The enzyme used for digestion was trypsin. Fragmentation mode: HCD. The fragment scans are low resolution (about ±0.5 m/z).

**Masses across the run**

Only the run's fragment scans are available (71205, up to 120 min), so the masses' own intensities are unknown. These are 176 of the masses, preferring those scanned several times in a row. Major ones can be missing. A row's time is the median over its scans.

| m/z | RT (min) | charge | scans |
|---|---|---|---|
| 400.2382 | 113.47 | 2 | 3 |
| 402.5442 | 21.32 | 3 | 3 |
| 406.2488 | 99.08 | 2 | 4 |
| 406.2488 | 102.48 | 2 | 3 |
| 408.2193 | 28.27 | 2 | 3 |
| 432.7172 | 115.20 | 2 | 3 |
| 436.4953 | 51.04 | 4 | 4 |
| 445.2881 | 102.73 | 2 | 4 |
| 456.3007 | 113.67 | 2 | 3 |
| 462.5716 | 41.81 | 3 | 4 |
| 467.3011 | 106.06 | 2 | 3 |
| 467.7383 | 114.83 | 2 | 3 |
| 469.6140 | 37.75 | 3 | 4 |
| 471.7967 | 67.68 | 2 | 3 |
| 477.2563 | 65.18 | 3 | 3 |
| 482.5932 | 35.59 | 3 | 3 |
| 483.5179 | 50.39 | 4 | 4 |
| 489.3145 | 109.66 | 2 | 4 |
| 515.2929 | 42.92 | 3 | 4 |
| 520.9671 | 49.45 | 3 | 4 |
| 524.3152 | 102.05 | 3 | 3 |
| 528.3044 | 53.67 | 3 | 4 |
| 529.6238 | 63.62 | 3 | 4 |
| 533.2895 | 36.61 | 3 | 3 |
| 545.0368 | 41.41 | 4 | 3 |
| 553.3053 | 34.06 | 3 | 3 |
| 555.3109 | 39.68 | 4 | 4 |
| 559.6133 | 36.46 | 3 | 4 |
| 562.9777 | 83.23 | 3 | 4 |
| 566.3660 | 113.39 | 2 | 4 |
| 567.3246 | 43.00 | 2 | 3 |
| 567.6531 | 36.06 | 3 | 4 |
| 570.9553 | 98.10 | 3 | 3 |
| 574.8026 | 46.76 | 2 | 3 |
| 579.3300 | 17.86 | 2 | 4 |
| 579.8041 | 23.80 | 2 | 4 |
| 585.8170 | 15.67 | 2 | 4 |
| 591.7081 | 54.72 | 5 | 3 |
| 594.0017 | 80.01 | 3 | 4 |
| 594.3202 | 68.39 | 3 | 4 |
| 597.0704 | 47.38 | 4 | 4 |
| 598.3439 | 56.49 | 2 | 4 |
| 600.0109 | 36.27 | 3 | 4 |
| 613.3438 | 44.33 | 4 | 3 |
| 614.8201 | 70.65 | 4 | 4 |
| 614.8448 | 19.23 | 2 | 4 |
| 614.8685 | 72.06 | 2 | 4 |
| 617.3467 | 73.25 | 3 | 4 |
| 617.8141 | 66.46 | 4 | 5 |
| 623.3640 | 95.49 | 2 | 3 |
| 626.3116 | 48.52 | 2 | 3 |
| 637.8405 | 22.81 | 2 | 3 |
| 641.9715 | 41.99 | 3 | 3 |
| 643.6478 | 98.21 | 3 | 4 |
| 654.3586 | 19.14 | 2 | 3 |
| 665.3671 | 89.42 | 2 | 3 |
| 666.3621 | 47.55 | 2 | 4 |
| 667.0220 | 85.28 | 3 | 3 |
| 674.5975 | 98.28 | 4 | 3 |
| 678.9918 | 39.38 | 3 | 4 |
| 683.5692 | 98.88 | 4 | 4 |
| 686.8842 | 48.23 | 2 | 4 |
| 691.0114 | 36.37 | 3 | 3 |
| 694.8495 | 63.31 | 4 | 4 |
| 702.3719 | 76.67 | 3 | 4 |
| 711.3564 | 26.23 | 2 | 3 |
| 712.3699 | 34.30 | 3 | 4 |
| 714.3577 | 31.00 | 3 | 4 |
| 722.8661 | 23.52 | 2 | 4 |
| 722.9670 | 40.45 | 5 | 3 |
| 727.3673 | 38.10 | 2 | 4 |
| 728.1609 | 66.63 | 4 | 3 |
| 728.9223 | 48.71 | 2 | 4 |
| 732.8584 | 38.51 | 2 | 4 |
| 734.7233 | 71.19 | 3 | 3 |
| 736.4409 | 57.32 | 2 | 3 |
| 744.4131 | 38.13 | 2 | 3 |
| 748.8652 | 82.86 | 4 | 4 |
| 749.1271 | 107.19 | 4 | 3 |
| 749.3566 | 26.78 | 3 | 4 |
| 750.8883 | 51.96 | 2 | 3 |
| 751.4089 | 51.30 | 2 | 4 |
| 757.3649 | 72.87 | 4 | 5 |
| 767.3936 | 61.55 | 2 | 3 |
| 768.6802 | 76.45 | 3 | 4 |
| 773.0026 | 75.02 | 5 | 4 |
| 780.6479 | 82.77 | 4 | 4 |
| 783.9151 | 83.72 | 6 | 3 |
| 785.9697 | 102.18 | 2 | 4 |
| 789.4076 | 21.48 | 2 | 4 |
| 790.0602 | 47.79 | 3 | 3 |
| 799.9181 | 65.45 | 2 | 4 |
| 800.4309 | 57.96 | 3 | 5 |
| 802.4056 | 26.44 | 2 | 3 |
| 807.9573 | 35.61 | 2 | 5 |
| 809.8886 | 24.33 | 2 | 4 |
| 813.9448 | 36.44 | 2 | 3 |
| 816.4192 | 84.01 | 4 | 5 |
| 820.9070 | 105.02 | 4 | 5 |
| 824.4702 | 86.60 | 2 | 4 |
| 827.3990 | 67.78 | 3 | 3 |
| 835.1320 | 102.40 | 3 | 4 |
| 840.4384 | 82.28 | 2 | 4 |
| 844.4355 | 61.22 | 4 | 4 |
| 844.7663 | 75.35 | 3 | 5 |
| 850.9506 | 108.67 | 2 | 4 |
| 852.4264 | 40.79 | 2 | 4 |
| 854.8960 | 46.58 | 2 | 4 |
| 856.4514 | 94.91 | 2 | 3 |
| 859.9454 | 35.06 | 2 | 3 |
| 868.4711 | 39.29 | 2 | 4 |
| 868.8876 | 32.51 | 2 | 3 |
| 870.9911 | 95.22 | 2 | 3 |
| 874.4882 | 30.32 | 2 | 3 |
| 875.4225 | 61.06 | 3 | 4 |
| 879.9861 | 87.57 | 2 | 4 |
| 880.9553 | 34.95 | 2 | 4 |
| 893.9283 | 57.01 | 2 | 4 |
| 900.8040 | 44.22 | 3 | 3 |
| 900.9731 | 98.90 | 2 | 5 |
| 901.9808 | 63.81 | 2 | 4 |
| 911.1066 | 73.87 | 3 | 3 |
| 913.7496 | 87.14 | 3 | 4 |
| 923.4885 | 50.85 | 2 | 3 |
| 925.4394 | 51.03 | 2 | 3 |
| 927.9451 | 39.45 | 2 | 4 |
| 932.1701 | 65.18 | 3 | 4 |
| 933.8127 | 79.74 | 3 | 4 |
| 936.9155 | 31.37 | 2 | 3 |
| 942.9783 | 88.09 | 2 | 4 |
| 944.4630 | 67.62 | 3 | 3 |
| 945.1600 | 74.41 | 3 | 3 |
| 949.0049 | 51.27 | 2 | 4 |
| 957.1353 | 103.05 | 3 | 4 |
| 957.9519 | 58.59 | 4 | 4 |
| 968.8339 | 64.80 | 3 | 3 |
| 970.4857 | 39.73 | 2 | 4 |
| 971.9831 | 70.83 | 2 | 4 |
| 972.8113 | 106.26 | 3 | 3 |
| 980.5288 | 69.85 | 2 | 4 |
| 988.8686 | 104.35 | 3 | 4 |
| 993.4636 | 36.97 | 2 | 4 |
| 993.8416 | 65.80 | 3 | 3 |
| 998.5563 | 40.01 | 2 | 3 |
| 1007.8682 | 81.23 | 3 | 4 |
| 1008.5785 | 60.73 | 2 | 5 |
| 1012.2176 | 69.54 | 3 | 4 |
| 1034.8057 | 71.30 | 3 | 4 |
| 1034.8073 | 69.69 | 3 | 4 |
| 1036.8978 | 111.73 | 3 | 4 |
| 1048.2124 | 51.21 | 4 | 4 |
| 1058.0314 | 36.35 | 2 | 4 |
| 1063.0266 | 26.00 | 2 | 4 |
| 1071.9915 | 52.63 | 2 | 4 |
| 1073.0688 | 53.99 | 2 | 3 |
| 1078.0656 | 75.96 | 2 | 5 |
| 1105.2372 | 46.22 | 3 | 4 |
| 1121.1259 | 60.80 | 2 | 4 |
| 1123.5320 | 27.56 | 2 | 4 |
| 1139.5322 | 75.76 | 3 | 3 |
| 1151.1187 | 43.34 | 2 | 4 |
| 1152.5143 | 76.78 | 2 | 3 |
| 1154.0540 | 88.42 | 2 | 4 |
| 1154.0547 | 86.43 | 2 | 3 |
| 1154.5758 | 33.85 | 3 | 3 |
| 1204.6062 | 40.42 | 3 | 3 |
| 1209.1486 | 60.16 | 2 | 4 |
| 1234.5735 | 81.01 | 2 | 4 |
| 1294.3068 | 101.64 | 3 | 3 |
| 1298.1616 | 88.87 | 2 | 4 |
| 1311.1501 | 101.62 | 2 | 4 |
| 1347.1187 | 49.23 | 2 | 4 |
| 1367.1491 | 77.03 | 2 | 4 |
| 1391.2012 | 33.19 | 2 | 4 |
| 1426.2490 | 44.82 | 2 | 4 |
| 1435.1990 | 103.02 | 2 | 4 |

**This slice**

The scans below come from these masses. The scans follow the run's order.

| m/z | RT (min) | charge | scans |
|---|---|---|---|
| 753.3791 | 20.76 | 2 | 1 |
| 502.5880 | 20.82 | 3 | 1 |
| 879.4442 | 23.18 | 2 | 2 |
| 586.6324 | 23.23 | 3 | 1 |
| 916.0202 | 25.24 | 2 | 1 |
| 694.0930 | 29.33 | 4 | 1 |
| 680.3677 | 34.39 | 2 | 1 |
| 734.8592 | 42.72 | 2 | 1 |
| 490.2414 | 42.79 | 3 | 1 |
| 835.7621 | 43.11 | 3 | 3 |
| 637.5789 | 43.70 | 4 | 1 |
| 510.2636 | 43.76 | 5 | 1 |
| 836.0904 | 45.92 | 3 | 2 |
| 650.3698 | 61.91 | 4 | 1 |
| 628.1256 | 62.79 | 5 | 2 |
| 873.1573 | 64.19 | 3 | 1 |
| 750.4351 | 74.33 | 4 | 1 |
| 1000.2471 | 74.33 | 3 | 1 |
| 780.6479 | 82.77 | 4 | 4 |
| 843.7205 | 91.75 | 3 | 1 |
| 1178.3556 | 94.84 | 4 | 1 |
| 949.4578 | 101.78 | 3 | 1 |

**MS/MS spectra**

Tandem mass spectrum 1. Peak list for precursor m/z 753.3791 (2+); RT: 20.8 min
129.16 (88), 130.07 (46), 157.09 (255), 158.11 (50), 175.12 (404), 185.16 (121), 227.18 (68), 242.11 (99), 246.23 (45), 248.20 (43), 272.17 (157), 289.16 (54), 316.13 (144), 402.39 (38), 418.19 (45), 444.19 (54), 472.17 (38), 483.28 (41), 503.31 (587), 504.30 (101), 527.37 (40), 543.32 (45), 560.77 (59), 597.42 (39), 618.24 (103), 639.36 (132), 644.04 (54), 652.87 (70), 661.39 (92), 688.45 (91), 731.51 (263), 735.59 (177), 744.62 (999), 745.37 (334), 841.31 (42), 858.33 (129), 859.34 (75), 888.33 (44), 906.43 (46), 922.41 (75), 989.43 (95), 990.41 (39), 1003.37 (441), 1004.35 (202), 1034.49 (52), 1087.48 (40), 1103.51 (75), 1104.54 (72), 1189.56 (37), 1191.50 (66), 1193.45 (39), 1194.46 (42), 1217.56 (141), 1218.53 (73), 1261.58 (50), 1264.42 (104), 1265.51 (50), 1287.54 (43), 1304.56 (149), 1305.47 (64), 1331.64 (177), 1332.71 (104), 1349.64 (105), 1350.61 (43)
Annotated peaks:
y(1)	175.12
y(2)	289.16
y(3)	402.39
y(4)	503.31
y(5)	618.24
y(9)²⁺	560.77
y(11)²⁺	661.39
b(2)	185.16
b(3)	272.17
b(8)	888.33
b(9)	1003.37
b(10)	1104.54
b(11)	1217.56
b(12)	1331.64
y(8)-NH3	989.43
y(9)-NH3	1103.51
y(11)-NH3	1304.56
b(5)-NH3	483.28
b(10)-NH3	1087.48
a(5)	472.17
a(11)	1189.56
a(2) or y(1)-H2O	157.09
parent-H2O²⁺	744.62
y(4) 13C	504.30
y(8)-NH3 13C	990.41
b(9) 13C	1004.35
b(11) 13C	1218.53
y(11)-NH3 13C	1305.47
b(12) 13C	1332.71
Proposed peptide: ALSNNMTRDTLNR
Est. probability: 0.99

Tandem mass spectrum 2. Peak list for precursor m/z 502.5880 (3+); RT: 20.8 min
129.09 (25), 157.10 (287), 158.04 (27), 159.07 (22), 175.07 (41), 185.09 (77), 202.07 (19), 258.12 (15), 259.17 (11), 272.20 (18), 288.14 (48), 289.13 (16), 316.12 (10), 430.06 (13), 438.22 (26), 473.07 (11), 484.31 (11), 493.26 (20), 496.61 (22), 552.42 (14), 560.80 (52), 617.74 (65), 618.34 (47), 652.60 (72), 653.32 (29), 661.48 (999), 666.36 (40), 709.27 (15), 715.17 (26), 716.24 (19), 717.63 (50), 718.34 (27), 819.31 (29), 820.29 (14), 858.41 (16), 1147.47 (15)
Same neutral mass as scan 1, at another charge and at about the same time. Shared peaks include that scan's b(2), y(1), y(5), y(9)²⁺ and y(11)²⁺.
Annotated peaks:
y(1)	175.07
y(5)	618.34
y(7)²⁺	438.22
y(9)²⁺	560.80
y(10)²⁺	617.74
y(11)²⁺	661.48
y(12)²⁺	718.34
b(2)	185.09
b(12)²⁺	666.36
a(2) or y(1)-H2O	157.10
parent-H2O³⁺	496.61
Proposed peptide: ALSNNMTRDTLNR
Est. probability: 0.99

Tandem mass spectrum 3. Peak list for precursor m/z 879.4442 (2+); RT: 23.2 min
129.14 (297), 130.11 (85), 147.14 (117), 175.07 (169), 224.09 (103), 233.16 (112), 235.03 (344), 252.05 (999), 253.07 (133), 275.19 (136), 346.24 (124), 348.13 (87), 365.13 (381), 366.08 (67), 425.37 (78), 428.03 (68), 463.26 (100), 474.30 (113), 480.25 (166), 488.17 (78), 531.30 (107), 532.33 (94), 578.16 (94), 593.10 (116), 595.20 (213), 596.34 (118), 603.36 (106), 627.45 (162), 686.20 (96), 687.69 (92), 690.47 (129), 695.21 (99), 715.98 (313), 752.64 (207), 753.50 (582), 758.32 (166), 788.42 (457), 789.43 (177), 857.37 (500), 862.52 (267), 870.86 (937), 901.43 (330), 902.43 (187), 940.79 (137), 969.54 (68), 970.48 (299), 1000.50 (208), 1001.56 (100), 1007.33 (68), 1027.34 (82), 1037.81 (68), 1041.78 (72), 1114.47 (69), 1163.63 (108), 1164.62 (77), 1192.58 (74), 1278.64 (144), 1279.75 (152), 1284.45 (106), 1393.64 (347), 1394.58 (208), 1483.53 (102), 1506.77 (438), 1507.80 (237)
Annotated peaks:
y(1)	147.14
y(2)	275.19
y(3)	346.24
y(4)	474.30
y(5)	603.36
y(7)	788.42
y(8)	901.43
y(9)	1000.50
y(10)	1163.63
y(11)	1278.64
y(12)	1393.64
y(13)	1506.77
b(2)	252.05
b(3)	365.13
b(4)	480.25
b(5)	595.20
b(6)	758.32
b(7)	857.37
b(8)	970.48
b(9)	1027.34
b(11)	1284.45
b(13)	1483.53
y(1)-H2O	129.14
b(2)-NH3	235.03
b(3)-NH3	348.13
b(4)-NH3	463.26
b(5)-NH3	578.16
a(2)	224.09
b(3) 13C	366.08
y(7) 13C	789.43
y(8) 13C	902.43
y(9) 13C	1001.56
y(10) 13C	1164.62
y(13) 13C	1507.80
Proposed peptide: NHLDDYVIGQEQAKK
Est. probability: 0.99

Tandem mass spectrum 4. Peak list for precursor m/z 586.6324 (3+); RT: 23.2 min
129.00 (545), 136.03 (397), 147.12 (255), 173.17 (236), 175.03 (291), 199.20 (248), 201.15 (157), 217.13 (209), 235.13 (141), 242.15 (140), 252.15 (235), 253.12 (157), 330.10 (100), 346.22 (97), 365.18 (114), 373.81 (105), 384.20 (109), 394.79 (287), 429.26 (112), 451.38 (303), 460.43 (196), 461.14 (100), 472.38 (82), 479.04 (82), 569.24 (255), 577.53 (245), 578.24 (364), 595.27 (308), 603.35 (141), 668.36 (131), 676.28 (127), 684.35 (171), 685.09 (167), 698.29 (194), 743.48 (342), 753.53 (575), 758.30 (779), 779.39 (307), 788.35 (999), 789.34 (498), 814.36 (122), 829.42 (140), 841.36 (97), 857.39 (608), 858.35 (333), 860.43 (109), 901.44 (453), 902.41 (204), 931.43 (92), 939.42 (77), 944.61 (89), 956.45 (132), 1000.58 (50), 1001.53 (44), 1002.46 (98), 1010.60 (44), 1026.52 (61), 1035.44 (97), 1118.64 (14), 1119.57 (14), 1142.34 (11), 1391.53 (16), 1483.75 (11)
The same neutral mass as scan 3, at another charge and at about the same time. Shared peaks include scan 3's b(7), b(13), y(1), y(3), y(5), y(7), y(8) and y(9).
Annotated peaks:
y(1)	147.12
y(3)	346.22
y(5)	603.35
y(7)	788.35
y(7)²⁺	394.79
y(8)	901.44
y(8)²⁺	451.38
y(9)	1000.58
b(2)	252.15
b(3)	365.18
b(5)	595.27
b(6)	758.30
b(7)	857.39
b(7)²⁺	429.26
b(10)²⁺	578.24
b(13)	1483.75
b(2)-NH3	235.13
b(9)-NH3	1010.60
b(10)-H2O²⁺	569.24
b(12)-NH3²⁺ or b(12)-H2O²⁺	698.29
immonium Y	136.03
y(7) 13C	789.34
b(7) 13C	858.35
y(8) 13C	902.41
Proposed peptide: NHLDDYVIGQEQAKK
Est. probability: 0.99

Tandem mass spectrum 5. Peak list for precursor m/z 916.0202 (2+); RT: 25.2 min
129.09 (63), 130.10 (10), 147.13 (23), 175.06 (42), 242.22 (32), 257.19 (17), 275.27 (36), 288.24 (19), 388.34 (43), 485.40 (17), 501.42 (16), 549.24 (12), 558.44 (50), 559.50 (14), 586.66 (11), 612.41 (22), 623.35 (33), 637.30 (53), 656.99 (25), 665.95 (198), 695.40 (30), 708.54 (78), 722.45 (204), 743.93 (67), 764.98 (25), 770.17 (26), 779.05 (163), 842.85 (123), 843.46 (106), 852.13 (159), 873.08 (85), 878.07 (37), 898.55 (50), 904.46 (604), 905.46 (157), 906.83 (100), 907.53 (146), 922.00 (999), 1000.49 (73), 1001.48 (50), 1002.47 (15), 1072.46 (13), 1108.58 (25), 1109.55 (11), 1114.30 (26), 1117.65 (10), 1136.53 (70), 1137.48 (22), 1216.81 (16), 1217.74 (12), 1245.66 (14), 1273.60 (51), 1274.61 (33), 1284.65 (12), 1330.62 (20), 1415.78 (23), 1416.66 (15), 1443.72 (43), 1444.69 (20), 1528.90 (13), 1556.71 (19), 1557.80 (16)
Annotated peaks:
y(1)	147.13
y(2)	275.27
y(3)	388.34
y(4)	501.42
y(5)	558.44
y(6)	695.40
b(9)	1136.53
b(10)	1273.60
b(10)²⁺	637.30
b(11)	1330.62
b(11)²⁺	665.95
b(12)	1443.72
b(12)²⁺	722.45
b(13)²⁺	779.05
b(14)²⁺	842.85
y(1)-H2O	129.09
y(2)-H2O	257.19
b(7)-H2O	843.46
a(9)	1108.58
a(12)	1415.78
parent-H2O²⁺	906.83
y(5) 13C	559.50
b(9) 13C	1137.48
b(10) 13C	1274.61
b(12) 13C	1444.69
Proposed peptide: LTNRQTFQFHGILKK
Est. probability: 0.99

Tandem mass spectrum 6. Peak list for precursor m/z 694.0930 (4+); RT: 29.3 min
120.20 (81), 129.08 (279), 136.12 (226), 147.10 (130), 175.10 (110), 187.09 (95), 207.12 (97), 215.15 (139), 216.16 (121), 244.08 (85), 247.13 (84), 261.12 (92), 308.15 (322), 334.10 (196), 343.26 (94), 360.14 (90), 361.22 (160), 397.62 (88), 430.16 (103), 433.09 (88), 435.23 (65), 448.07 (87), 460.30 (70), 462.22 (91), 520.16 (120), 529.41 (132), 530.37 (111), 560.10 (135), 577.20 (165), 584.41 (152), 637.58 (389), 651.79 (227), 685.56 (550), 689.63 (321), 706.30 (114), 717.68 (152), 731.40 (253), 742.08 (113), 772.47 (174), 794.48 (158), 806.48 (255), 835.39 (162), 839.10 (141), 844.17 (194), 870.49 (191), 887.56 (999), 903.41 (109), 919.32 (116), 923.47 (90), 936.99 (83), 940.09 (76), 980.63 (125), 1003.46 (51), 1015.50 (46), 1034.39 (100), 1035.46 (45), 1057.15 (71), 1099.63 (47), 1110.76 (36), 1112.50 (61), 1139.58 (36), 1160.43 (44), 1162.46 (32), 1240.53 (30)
Annotated peaks:
y(1)	175.10
y(5)	529.41
y(8)	794.48
y(9)	923.47
y(9)²⁺	462.22
y(14)²⁺	742.08
y(15)²⁺	806.48
y(16)²⁺	870.49
b(2)	244.08
b(6)	706.30
b(7)	835.39
b(9)	1034.39
b(10)	1162.46
y(2)-NH3	215.15
b(11)-H2O²⁺	637.58
b(13)-H2O²⁺	731.40
a(1)	129.08
immonium Y	136.12
b(9) 13C	1035.46
Proposed peptide: RSMVMTEAQKESTAYHEAGHAIIGR
Est. probability: 0.99

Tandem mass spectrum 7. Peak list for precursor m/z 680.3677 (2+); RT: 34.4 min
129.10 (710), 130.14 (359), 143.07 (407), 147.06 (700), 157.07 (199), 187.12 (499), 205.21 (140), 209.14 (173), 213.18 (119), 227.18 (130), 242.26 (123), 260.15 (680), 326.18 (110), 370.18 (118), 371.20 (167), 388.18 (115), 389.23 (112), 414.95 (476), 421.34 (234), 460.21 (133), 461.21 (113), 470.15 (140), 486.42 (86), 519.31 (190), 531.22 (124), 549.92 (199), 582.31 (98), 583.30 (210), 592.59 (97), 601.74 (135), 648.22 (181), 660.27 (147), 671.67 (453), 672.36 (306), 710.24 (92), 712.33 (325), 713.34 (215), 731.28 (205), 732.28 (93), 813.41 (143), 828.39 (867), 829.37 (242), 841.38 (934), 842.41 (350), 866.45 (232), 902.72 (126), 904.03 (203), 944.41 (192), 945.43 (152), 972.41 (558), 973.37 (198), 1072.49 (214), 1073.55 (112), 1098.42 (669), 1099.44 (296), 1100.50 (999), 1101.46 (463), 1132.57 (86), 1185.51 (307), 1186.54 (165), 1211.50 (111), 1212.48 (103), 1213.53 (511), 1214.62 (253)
Annotated peaks:
y(1)	147.06
y(2)	260.15
y(3)	388.18
y(4)	519.31
y(5)	648.22
y(9)	1132.57
b(4)	470.15
b(5)	583.30
b(6)	712.33
b(7)	841.38
b(7)²⁺	421.34
b(8)	972.41
b(9)	1100.50
b(10)	1213.53
y(3)-H2O	370.18
y(3)-NH3	371.20
a(1)	129.10
a(7)	813.41
a(8)	944.41
a(9)	1072.49
parent-H2O²⁺	671.67
b(7) 13C	842.41
b(8) 13C	973.37
b(9) 13C	1101.46
b(10) 13C	1214.62
Proposed peptide: RALEIEEMQLK
Est. probability: 0.99

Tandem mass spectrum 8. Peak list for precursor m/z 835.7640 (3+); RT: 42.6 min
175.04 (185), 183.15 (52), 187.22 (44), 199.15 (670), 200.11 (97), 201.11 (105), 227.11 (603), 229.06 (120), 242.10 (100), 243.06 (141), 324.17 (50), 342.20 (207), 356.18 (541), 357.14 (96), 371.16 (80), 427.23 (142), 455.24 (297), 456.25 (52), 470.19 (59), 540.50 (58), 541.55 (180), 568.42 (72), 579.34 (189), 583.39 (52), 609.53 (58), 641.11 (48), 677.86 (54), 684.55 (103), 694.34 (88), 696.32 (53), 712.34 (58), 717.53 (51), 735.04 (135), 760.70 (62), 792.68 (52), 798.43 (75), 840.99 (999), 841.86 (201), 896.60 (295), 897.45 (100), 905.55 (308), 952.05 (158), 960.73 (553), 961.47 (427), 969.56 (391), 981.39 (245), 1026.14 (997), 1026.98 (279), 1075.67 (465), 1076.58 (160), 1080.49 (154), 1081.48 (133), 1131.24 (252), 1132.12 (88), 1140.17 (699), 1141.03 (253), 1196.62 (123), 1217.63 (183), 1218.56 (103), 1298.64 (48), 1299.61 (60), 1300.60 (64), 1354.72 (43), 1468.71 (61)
Annotated peaks:
y(1)	175.04
y(4)	579.34
y(5)	694.34
y(8)	981.39
y(9)	1080.49
y(10)	1217.63
y(10)²⁺	609.53
y(11)	1354.72
y(11)²⁺	677.86
y(12)	1468.71
y(14)²⁺	840.99
y(15)²⁺	905.55
y(16)²⁺	969.56
y(17)²⁺	1026.14
y(17)³⁺	684.55
y(18)²⁺	1075.67
y(18)³⁺	717.53
y(19)²⁺	1140.17
y(20)²⁺	1196.62
b(2)	227.11
b(3)	356.18
b(4)	455.24
b(5)	568.42
b(6)	696.32
y(15)-H2O²⁺	896.60
y(19)-H2O²⁺	1131.24
a(2)	199.15
a(4)	427.23
y(12)²⁺ or b(19)³⁺	735.04
b(3) 13C	357.14
b(4) 13C	456.25
y(9) 13C	1081.48
y(10) 13C	1218.56
Proposed peptide: ILEVLQEPDNHHVSAEDLYKR
Est. probability: 0.99

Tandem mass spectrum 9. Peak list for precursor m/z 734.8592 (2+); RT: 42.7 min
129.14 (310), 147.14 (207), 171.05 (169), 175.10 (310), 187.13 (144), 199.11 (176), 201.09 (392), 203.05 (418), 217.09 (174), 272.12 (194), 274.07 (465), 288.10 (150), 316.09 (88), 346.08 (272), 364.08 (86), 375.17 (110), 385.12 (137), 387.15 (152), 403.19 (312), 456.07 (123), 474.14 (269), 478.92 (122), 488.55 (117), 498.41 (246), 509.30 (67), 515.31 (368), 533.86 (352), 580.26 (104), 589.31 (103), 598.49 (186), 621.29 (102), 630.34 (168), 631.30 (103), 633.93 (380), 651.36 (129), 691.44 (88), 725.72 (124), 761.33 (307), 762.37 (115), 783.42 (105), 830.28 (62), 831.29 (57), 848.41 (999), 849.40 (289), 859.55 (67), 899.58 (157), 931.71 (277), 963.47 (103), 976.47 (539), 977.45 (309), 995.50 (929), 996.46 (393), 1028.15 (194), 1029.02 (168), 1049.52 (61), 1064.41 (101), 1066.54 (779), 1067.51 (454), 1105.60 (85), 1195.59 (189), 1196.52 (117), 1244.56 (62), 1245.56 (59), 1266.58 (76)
Annotated peaks:
y(1)	175.10
y(2)	288.10
y(3)	387.15
y(4)	515.31
y(5)	630.34
y(6)	761.33
y(7)	848.41
y(8)	995.50
y(8)²⁺	498.41
y(9)	1066.54
y(9)²⁺	533.86
y(10)	1195.59
y(10)²⁺	598.49
y(11)²⁺	633.93
y(12)²⁺	691.44
b(2)	203.05
b(3)	274.07
b(4)	403.19
b(5)	474.14
b(6)	621.29
y(7)-H2O	830.28
y(9)-NH3	1049.52
y(10)-H2O²⁺	589.31
b(4)-H2O	385.12
b(5)-H2O	456.07
b(10)-H2O	1064.41
a(4)	375.17
parent-H2O²⁺	725.72
y(6) 13C	762.37
y(7) 13C	849.40
y(8) 13C	996.46
y(9) 13C	1067.51
y(10) 13C	1196.52
Proposed peptide: SDAEAFSMDKVLR
Est. probability: 0.99

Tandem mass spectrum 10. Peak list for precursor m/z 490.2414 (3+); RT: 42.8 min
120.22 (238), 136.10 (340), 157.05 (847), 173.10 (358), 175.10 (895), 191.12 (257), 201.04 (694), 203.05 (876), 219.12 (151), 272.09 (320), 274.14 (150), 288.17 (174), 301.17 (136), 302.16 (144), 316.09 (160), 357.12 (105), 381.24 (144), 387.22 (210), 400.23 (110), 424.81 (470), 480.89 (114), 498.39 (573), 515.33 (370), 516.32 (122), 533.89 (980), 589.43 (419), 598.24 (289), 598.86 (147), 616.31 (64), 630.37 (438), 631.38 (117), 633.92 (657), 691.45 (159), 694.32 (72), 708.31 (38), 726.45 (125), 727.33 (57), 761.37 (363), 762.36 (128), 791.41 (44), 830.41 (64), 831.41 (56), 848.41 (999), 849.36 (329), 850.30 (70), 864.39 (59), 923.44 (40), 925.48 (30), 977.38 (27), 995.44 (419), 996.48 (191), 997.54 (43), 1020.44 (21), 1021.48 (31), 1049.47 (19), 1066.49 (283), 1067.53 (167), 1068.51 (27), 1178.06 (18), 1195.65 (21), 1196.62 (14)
The same neutral mass as scan 9, at another charge and at about the same time. The peaks in common include scan 9's y(8), y(8)²⁺, y(9), y(9)²⁺, y(10), y(10)²⁺, y(11)²⁺ and y(12)²⁺.
Annotated peaks:
y(1)	175.10
y(2)	288.17
y(3)	387.22
y(4)	515.33
y(5)	630.37
y(6)	761.37
y(6)²⁺	381.24
y(7)	848.41
y(7)²⁺	424.81
y(8)	995.44
y(8)²⁺	498.39
y(9)	1066.49
y(9)²⁺	533.89
y(10)	1195.65
y(10)²⁺	598.24
y(11)²⁺	633.92
y(12)²⁺	691.45
b(2)	203.05
b(3)	274.14
b(7)	708.31
y(1)-H2O	157.05
y(7)-H2O	830.41
b(6)-H2O²⁺	302.16
immonium F	120.22
y(4) 13C	516.32
y(5) 13C	631.38
y(6) 13C	762.36
y(7) 13C	849.36
y(8) 13C	996.48
y(9) 13C	1067.53
y(10) 13C	1196.62
Proposed peptide: SDAEAFSMDKVLR
Est. probability: 0.99

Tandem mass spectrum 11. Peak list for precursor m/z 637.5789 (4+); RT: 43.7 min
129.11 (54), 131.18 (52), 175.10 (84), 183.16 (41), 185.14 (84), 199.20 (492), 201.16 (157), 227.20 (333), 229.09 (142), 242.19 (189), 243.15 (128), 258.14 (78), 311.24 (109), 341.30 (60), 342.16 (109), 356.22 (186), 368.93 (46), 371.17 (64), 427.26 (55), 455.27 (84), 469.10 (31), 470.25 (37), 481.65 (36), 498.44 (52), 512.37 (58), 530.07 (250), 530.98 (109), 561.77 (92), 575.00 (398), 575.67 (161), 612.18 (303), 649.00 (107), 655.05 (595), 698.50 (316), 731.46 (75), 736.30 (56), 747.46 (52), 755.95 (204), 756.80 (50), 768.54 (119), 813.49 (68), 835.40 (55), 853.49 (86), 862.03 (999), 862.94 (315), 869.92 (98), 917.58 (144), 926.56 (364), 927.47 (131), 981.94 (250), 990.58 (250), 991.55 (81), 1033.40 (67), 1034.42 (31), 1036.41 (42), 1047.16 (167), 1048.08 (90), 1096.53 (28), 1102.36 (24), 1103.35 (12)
Annotated peaks: no ion series assigned
Proposed peptide: unknown

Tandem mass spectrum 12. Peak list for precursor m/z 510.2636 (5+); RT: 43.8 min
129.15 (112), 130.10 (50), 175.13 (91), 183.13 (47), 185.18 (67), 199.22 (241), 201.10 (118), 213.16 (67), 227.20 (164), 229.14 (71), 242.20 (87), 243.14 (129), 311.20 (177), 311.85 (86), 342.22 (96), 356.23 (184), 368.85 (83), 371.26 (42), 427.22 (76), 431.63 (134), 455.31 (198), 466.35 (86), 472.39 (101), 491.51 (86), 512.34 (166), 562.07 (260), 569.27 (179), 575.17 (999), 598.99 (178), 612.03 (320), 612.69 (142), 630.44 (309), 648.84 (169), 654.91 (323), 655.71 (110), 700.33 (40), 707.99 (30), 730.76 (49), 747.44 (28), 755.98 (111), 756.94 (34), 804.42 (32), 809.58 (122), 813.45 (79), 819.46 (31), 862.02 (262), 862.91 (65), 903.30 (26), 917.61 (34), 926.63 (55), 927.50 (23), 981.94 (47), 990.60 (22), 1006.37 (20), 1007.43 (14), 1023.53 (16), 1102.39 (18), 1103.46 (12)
Annotated peaks: no ion series assigned
Proposed peptide: no reliable match

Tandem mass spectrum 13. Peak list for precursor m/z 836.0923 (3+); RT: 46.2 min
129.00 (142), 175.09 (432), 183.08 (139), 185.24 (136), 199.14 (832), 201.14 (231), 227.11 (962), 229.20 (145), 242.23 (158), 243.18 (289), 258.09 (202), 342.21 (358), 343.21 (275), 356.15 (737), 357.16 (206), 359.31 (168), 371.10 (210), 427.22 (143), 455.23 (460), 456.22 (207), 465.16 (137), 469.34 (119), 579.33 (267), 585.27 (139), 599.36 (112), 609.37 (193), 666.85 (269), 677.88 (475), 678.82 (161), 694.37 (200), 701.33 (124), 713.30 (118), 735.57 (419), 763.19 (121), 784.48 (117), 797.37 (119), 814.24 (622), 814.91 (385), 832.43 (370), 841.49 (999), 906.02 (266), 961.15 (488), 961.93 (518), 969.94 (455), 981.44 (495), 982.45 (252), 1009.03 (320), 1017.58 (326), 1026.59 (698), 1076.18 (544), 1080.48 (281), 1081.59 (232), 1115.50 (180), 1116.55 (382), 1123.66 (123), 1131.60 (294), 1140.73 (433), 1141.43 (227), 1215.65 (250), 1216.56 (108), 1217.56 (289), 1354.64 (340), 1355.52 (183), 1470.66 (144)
Compared with scan 8, this peptide measures about 0.98 Da heavier. Shared peaks include scan 8's y(9), y(10), y(10)²⁺, y(11), y(11)²⁺, y(15)²⁺, y(16)²⁺ and y(17)²⁺.
Annotated peaks:
y(1)	175.09
y(4)	579.33
y(5)	694.37
y(8)	981.44
y(9)	1080.48
y(10)	1217.56
y(10)²⁺	609.37
y(11)	1354.64
y(11)²⁺	677.88
y(14)²⁺	841.49
y(15)²⁺	906.02
y(16)²⁺	969.94
y(17)²⁺	1026.59
y(18)²⁺	1076.18
y(19)²⁺	1140.73
b(2)	227.11
b(3)	356.15
b(4)	455.23
b(13)²⁺	763.19
y(19)-H2O²⁺	1131.60
a(2)	199.14
a(4)	427.22
y(12)²⁺ or b(19)³⁺	735.57
b(3) 13C	357.16
y(8) 13C	982.45
y(9) 13C	1081.59
y(11) 13C	1355.52
Proposed peptide: ILEVLQEPDN(deam)HHVSAEDLYKR
Est. probability: 0.90

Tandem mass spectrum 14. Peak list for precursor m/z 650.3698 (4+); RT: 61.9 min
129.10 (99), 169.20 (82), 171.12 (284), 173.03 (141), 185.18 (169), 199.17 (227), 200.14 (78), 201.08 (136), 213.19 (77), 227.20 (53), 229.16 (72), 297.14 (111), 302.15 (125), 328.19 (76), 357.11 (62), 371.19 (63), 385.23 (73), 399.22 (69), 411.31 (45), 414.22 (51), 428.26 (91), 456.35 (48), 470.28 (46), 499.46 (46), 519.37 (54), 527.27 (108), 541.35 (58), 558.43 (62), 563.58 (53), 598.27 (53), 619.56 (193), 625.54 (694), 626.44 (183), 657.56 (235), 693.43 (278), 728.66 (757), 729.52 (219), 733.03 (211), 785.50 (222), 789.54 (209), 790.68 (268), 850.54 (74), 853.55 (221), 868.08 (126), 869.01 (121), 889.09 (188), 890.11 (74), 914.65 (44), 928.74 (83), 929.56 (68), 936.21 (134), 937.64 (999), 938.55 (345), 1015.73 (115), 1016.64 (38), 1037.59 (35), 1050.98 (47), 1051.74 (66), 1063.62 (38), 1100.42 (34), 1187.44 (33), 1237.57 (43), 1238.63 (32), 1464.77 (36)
Annotated peaks: no ion series assigned
Proposed peptide: not identified

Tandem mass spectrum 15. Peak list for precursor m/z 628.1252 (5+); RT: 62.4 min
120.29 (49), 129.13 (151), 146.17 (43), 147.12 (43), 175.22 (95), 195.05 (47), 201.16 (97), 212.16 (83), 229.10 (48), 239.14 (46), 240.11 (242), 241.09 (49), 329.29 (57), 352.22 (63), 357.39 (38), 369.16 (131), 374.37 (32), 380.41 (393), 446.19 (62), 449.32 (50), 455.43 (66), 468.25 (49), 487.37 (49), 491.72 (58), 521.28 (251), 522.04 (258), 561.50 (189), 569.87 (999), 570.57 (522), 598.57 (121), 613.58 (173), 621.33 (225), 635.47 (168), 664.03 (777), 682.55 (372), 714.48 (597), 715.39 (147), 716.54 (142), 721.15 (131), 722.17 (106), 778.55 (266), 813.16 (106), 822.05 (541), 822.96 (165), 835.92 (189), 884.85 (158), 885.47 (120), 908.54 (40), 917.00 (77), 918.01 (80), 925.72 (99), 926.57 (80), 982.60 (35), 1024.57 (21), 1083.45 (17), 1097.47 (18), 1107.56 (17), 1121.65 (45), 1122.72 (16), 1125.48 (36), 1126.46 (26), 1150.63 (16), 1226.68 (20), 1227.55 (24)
Annotated peaks:
y(1)	175.22
y(4)	487.37
y(9)²⁺	521.28
y(10)²⁺	569.87
y(11)²⁺	635.47
y(12)²⁺	664.03
y(13)²⁺	714.48
y(14)²⁺	778.55
y(15)²⁺	822.05
y(22)³⁺	835.92
y(23)³⁺	884.85
y(24)³⁺	918.01
b(2)²⁺	129.13
y(9)-NH3	1024.57
y(10)-NH3	1121.65
y(15)-H2O²⁺	813.16
b(2)-H2O	239.14
b(2)-NH3	240.11
b(3)-NH3	369.16
b(4)-NH3	468.25
b(10)-NH3	1227.55
b(16)-H2O²⁺	925.72
a(2)	229.10
y(10)-NH3 13C	1122.72
Proposed peptide: QQEVFDLIRDHISQTGMPPTRAEIAQR
Est. probability: 0.99

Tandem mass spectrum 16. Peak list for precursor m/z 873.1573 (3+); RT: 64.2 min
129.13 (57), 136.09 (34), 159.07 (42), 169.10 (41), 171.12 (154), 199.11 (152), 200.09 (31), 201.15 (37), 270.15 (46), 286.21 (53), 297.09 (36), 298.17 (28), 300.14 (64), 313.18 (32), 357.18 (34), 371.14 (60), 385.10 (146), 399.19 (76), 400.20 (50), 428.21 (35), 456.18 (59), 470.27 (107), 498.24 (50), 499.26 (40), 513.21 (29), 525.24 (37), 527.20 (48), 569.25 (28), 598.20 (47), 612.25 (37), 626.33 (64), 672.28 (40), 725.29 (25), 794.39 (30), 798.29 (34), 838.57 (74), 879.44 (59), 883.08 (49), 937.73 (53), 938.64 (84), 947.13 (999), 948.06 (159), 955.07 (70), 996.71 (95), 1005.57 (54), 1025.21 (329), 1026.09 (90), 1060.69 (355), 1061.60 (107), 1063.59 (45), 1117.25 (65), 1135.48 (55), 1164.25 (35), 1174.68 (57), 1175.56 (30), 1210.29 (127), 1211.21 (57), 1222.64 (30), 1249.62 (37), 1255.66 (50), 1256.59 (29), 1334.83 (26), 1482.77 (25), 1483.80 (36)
Annotated peaks:
y(6)	672.28
y(11)	1255.66
y(13)	1482.77
y(17)²⁺	947.13
y(18)²⁺	996.71
y(19)²⁺	1025.21
y(20)²⁺	1060.69
y(21)²⁺	1117.25
y(22)²⁺	1174.68
y(23)²⁺	1210.29
b(2)	199.11
b(3)	270.15
b(4)	385.10
b(5)	498.24
b(6)	569.25
b(7)	626.33
b(8)	725.29
b(12)	1135.48
b(13)	1249.62
y(1)-H2O	129.13
y(2)-NH3	201.15
y(4)-H2O	428.21
b(11)-NH3	1005.57
a(2)	171.12
a(5)	470.27
y(11) 13C	1256.59
Proposed peptide: VVADIAGVPAQ(deam)INIAEVRKPELDAK
Est. probability: 0.80
Competing matches: VVADIAGVPAQIN(deam)IAEVRKPELDAK, probability 0.15
Same sequence; the site is what is uncertain.

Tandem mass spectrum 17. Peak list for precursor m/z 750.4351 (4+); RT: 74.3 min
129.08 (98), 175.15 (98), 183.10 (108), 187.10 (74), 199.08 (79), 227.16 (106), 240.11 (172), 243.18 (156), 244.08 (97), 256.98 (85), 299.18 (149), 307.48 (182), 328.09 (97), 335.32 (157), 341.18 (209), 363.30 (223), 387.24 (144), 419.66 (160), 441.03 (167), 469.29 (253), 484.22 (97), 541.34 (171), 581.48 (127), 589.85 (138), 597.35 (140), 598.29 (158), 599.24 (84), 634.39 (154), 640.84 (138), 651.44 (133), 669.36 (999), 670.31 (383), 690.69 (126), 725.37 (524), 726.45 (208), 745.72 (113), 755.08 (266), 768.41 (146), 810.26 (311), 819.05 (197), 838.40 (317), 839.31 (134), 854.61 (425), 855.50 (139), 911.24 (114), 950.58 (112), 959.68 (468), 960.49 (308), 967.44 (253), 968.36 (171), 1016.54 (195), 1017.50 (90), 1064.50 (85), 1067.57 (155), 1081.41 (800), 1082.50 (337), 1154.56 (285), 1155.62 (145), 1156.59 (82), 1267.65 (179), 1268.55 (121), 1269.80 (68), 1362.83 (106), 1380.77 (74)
Annotated peaks:
y(1)	175.15
y(3)	387.24
y(6)	669.36
y(6)²⁺	335.32
y(7)	768.41
y(10)	1067.57
y(11)	1154.56
y(12)	1267.65
y(13)	1380.77
y(14)²⁺	755.08
y(15)²⁺	819.05
y(16)²⁺	854.61
y(17)²⁺	911.24
y(18)²⁺	959.68
y(19)²⁺	1016.54
b(3)	341.18
b(4)	469.29
b(5)	597.35
b(5)²⁺	299.18
b(6)	725.37
b(6)²⁺	363.30
b(7)	838.40
b(7)²⁺	419.66
b(8)	967.44
b(8)²⁺	484.22
b(9)²⁺	541.34
b(10)²⁺	589.85
b(14)²⁺	810.26
y(6)-H2O	651.44
b(9)-NH3	1064.50
a(1)	129.08
b(9) or y(20)²⁺	1081.41
y(6) 13C	670.31
b(6) 13C	726.45
b(7) 13C	839.31
b(8) 13C	968.36
y(11) 13C	1155.62
y(12) 13C	1268.55
Proposed peptide: RAIQQQIENPLAQQILSGELVPGKVIR
Est. probability: 0.99

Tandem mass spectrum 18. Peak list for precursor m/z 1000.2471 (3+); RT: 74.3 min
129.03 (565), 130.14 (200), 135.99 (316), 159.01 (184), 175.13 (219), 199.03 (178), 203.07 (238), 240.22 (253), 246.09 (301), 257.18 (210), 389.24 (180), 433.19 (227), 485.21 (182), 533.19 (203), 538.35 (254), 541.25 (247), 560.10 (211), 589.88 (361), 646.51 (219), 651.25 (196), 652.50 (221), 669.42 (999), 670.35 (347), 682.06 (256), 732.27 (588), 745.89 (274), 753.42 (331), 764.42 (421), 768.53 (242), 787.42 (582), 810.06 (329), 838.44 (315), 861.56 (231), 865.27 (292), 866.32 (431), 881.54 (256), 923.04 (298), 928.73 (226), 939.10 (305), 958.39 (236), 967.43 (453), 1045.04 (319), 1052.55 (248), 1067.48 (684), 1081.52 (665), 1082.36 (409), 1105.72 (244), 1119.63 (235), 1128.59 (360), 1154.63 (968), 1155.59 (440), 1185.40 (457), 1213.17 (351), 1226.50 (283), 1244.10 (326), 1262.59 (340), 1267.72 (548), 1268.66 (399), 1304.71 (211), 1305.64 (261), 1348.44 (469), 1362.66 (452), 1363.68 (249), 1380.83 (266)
Same neutral mass as scan 17, at another charge and at about the same time. The peaks in common include that scan's b(14)²⁺, y(1), y(6), y(7), y(10), y(11), y(12) and y(13).
Annotated peaks:
y(1)	175.13
y(6)	669.42
y(7)	768.53
y(8)	881.54
y(10)	1067.48
y(11)	1154.63
y(12)	1267.72
y(13)	1380.83
b(7)	838.44
b(8)	967.43
b(9)	1081.52
b(9)²⁺	541.25
b(10)²⁺	589.88
b(11)²⁺	646.51
b(12)	1362.66
b(14)²⁺	810.06
b(15)²⁺	866.32
b(16)²⁺	923.04
a(1)	129.03
b(12)²⁺ or y(13)-H2O²⁺	682.06
b(13)²⁺ or y(14)-H2O²⁺	745.89
y(6) 13C	670.35
b(9) 13C	1082.36
y(11) 13C	1155.59
y(12) 13C	1268.66
b(12) 13C	1363.68
Proposed peptide: RAIQQQIENPLAQQILSGELVPGKVIR
Est. probability: 0.99

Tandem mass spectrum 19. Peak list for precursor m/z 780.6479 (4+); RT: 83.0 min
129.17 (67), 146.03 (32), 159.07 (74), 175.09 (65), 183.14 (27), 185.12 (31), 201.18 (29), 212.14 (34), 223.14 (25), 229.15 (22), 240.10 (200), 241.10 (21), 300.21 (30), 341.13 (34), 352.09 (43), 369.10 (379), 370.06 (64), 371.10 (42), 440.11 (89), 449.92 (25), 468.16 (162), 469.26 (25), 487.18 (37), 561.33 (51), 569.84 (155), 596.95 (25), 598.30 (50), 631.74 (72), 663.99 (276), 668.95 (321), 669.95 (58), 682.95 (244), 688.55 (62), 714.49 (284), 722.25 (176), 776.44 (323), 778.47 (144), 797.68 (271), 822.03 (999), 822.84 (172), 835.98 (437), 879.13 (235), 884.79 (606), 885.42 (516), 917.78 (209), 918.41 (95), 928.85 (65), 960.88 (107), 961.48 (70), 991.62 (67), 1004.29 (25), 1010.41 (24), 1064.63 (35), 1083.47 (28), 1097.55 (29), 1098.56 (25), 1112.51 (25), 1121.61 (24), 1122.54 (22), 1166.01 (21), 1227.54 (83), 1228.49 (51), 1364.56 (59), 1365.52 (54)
Against scan 15, this peptide measures about 17.03 Da lighter. Recurring here: scan 15's y(4), y(10)²⁺, y(12)²⁺, y(13)²⁺, y(14)²⁺, y(15)²⁺, y(22)³⁺ and y(23)³⁺.
Annotated peaks:
y(1)	175.09
y(4)	487.18
y(10)²⁺	569.84
y(12)²⁺	663.99
y(13)²⁺	714.49
y(14)²⁺	778.47
y(15)²⁺	822.03
y(19)³⁺	722.25
y(21)³⁺	797.68
y(22)³⁺	835.98
y(23)³⁺	884.79
y(25)³⁺	960.88
b(2)	240.10
b(3)	369.10
b(4)	468.16
b(9)	1112.51
b(10)	1227.54
b(11)	1364.56
b(11)²⁺	682.95
b(17)²⁺	991.62
y(10)-NH3	1121.61
b(3)-NH3	352.09
a(2)	212.14
a(3)	341.13
a(4)	440.11
y(24)³⁺ or b(16)-NH3²⁺	917.78
parent-H2O⁴⁺	776.44
b(3) 13C	370.06
b(10) 13C	1228.49
b(11) 13C	1365.52
Proposed peptide: (pyro)-QQEVFDLIRDHISQTGMPPTRAEIAQR
Est. probability: 0.99

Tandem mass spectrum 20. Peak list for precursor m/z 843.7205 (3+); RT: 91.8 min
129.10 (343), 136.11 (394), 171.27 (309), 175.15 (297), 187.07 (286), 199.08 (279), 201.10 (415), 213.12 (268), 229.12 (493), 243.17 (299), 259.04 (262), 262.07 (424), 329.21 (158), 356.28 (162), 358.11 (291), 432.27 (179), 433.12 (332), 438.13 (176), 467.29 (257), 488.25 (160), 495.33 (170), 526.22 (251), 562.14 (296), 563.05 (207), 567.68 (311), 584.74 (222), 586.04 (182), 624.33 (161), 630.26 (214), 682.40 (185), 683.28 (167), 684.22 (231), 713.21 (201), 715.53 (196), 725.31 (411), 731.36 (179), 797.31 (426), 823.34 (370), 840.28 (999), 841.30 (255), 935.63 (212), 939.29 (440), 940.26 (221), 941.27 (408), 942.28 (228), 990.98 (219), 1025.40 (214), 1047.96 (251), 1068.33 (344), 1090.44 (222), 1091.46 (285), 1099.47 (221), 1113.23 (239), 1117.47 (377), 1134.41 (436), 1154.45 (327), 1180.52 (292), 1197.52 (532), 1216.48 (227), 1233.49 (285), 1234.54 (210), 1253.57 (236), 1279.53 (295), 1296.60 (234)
Annotated peaks:
y(1)	175.15
y(2)	262.07
y(3)	433.12
y(4)	562.14
y(5)	725.31
y(6)	840.28
y(7)	939.29
y(8)	1068.33
y(9)	1197.52
y(10)	1296.60
y(18)³⁺	715.53
b(3)	329.21
b(6)	630.26
b(11)²⁺	567.68
b(12)	1233.49
b(14)²⁺	731.36
y(9)-NH3	1180.52
y(10)-NH3	1279.53
b(7)-NH3	684.22
a(4)	358.11
b(11) or b(20)²⁺	1134.41
immonium Y	136.11
y(6) 13C	841.30
y(7) 13C	940.26
b(12) 13C	1234.54
Proposed peptide: VNDGPFADFNGVVEEVDYEK(carb)SR
Est. probability: 0.90

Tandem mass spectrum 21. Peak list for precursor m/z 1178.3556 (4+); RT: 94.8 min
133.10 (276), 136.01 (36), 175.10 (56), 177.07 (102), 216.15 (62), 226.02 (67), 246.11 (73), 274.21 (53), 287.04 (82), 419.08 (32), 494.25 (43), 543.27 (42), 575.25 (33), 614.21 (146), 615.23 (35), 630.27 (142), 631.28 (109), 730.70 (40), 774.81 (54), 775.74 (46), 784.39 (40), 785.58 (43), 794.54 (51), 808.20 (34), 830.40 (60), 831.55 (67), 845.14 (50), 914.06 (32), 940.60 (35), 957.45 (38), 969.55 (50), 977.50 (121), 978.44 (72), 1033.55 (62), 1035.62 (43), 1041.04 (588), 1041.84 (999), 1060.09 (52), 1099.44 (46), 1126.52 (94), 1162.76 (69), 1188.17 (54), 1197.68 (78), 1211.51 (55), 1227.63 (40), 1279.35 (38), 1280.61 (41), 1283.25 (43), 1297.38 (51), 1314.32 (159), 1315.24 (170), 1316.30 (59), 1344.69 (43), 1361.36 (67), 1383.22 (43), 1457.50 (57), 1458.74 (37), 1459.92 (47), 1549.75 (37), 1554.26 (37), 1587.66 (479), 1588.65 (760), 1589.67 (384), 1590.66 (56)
Annotated peaks: no ion series assigned
Proposed peptide: no confident match

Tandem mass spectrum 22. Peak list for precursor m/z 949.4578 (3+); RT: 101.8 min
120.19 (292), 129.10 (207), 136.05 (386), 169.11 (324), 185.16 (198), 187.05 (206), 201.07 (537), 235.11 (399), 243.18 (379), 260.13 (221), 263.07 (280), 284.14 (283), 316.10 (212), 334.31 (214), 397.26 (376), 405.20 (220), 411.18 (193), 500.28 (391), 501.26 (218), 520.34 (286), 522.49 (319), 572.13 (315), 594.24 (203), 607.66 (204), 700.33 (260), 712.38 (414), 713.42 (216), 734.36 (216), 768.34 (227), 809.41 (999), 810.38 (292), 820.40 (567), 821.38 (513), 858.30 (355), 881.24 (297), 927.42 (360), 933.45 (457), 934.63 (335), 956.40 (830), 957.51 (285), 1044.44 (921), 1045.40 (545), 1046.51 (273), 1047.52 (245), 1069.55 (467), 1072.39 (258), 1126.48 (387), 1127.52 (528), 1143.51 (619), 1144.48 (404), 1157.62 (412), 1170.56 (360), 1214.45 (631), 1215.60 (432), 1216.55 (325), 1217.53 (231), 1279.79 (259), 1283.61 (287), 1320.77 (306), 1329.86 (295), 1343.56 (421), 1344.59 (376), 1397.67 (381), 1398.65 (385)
Annotated peaks:
y(4)	405.20
y(7)	712.38
y(8)	809.41
y(9)	956.40
y(10)	1069.55
b(6)	858.30
b(8)	1044.44
b(9)	1143.51
b(10)	1214.45
b(10)²⁺	607.66
b(11)	1343.56
b(23)²⁺	1329.86
b(9)-NH3	1126.48
b(19)-H2O²⁺	1127.52
b(23)-H2O²⁺	1320.77
immonium F	120.19
immonium Y	136.05
y(7) 13C	713.42
y(8) 13C	810.38
y(9) 13C	957.51
b(8) 13C	1045.40
b(9) 13C	1144.48
b(10) 13C	1215.60
b(11) 13C	1344.59
Proposed peptide: LFDRYYGEVAEEGTFLFPHVADTLG
Est. probability: 0.99

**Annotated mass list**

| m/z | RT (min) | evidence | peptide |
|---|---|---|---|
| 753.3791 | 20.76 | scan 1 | ALSNNMTRDTLNR |
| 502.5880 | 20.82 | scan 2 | ALSNNMTRDTLNR |
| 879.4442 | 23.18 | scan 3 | NHLDDYVIGQEQAKK |
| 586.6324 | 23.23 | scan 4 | NHLDDYVIGQEQAKK |
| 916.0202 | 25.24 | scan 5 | LTNRQTFQFHGILKK |
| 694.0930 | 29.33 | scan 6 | RSMVMTEAQKESTAYHEAGHAIIGR |
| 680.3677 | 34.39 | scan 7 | RALEIEEMQLK |
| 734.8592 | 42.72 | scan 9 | SDAEAFSMDKVLR |
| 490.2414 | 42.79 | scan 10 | SDAEAFSMDKVLR |
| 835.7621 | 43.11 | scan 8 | ILEVLQEPDNHHVSAEDLYKR |
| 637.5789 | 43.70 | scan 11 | unknown |
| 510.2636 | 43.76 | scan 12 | unknown |
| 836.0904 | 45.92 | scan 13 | ILEVLQEPDN(deam)HHVSAEDLYKR |
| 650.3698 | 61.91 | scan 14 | unknown |
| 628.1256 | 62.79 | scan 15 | QQEVFDLIRDHISQTGMPPTRAEIAQR |
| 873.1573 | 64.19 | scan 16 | VVADIAGVPAQ(deam)INIAEVRKPELDAK (site uncertain) |
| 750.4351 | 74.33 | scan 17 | RAIQQQIENPLAQQILSGELVPGKVIR |
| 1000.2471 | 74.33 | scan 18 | RAIQQQIENPLAQQILSGELVPGKVIR |
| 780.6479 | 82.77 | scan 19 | (pyro)-QQEVFDLIRDHISQTGMPPTRAEIAQR |
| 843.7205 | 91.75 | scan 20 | VNDGPFADFNGVVEEVDYEK(carb)SR |
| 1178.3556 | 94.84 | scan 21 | unknown |
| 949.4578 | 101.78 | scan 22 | LFDRYYGEVAEEGTFLFPHVADTLG |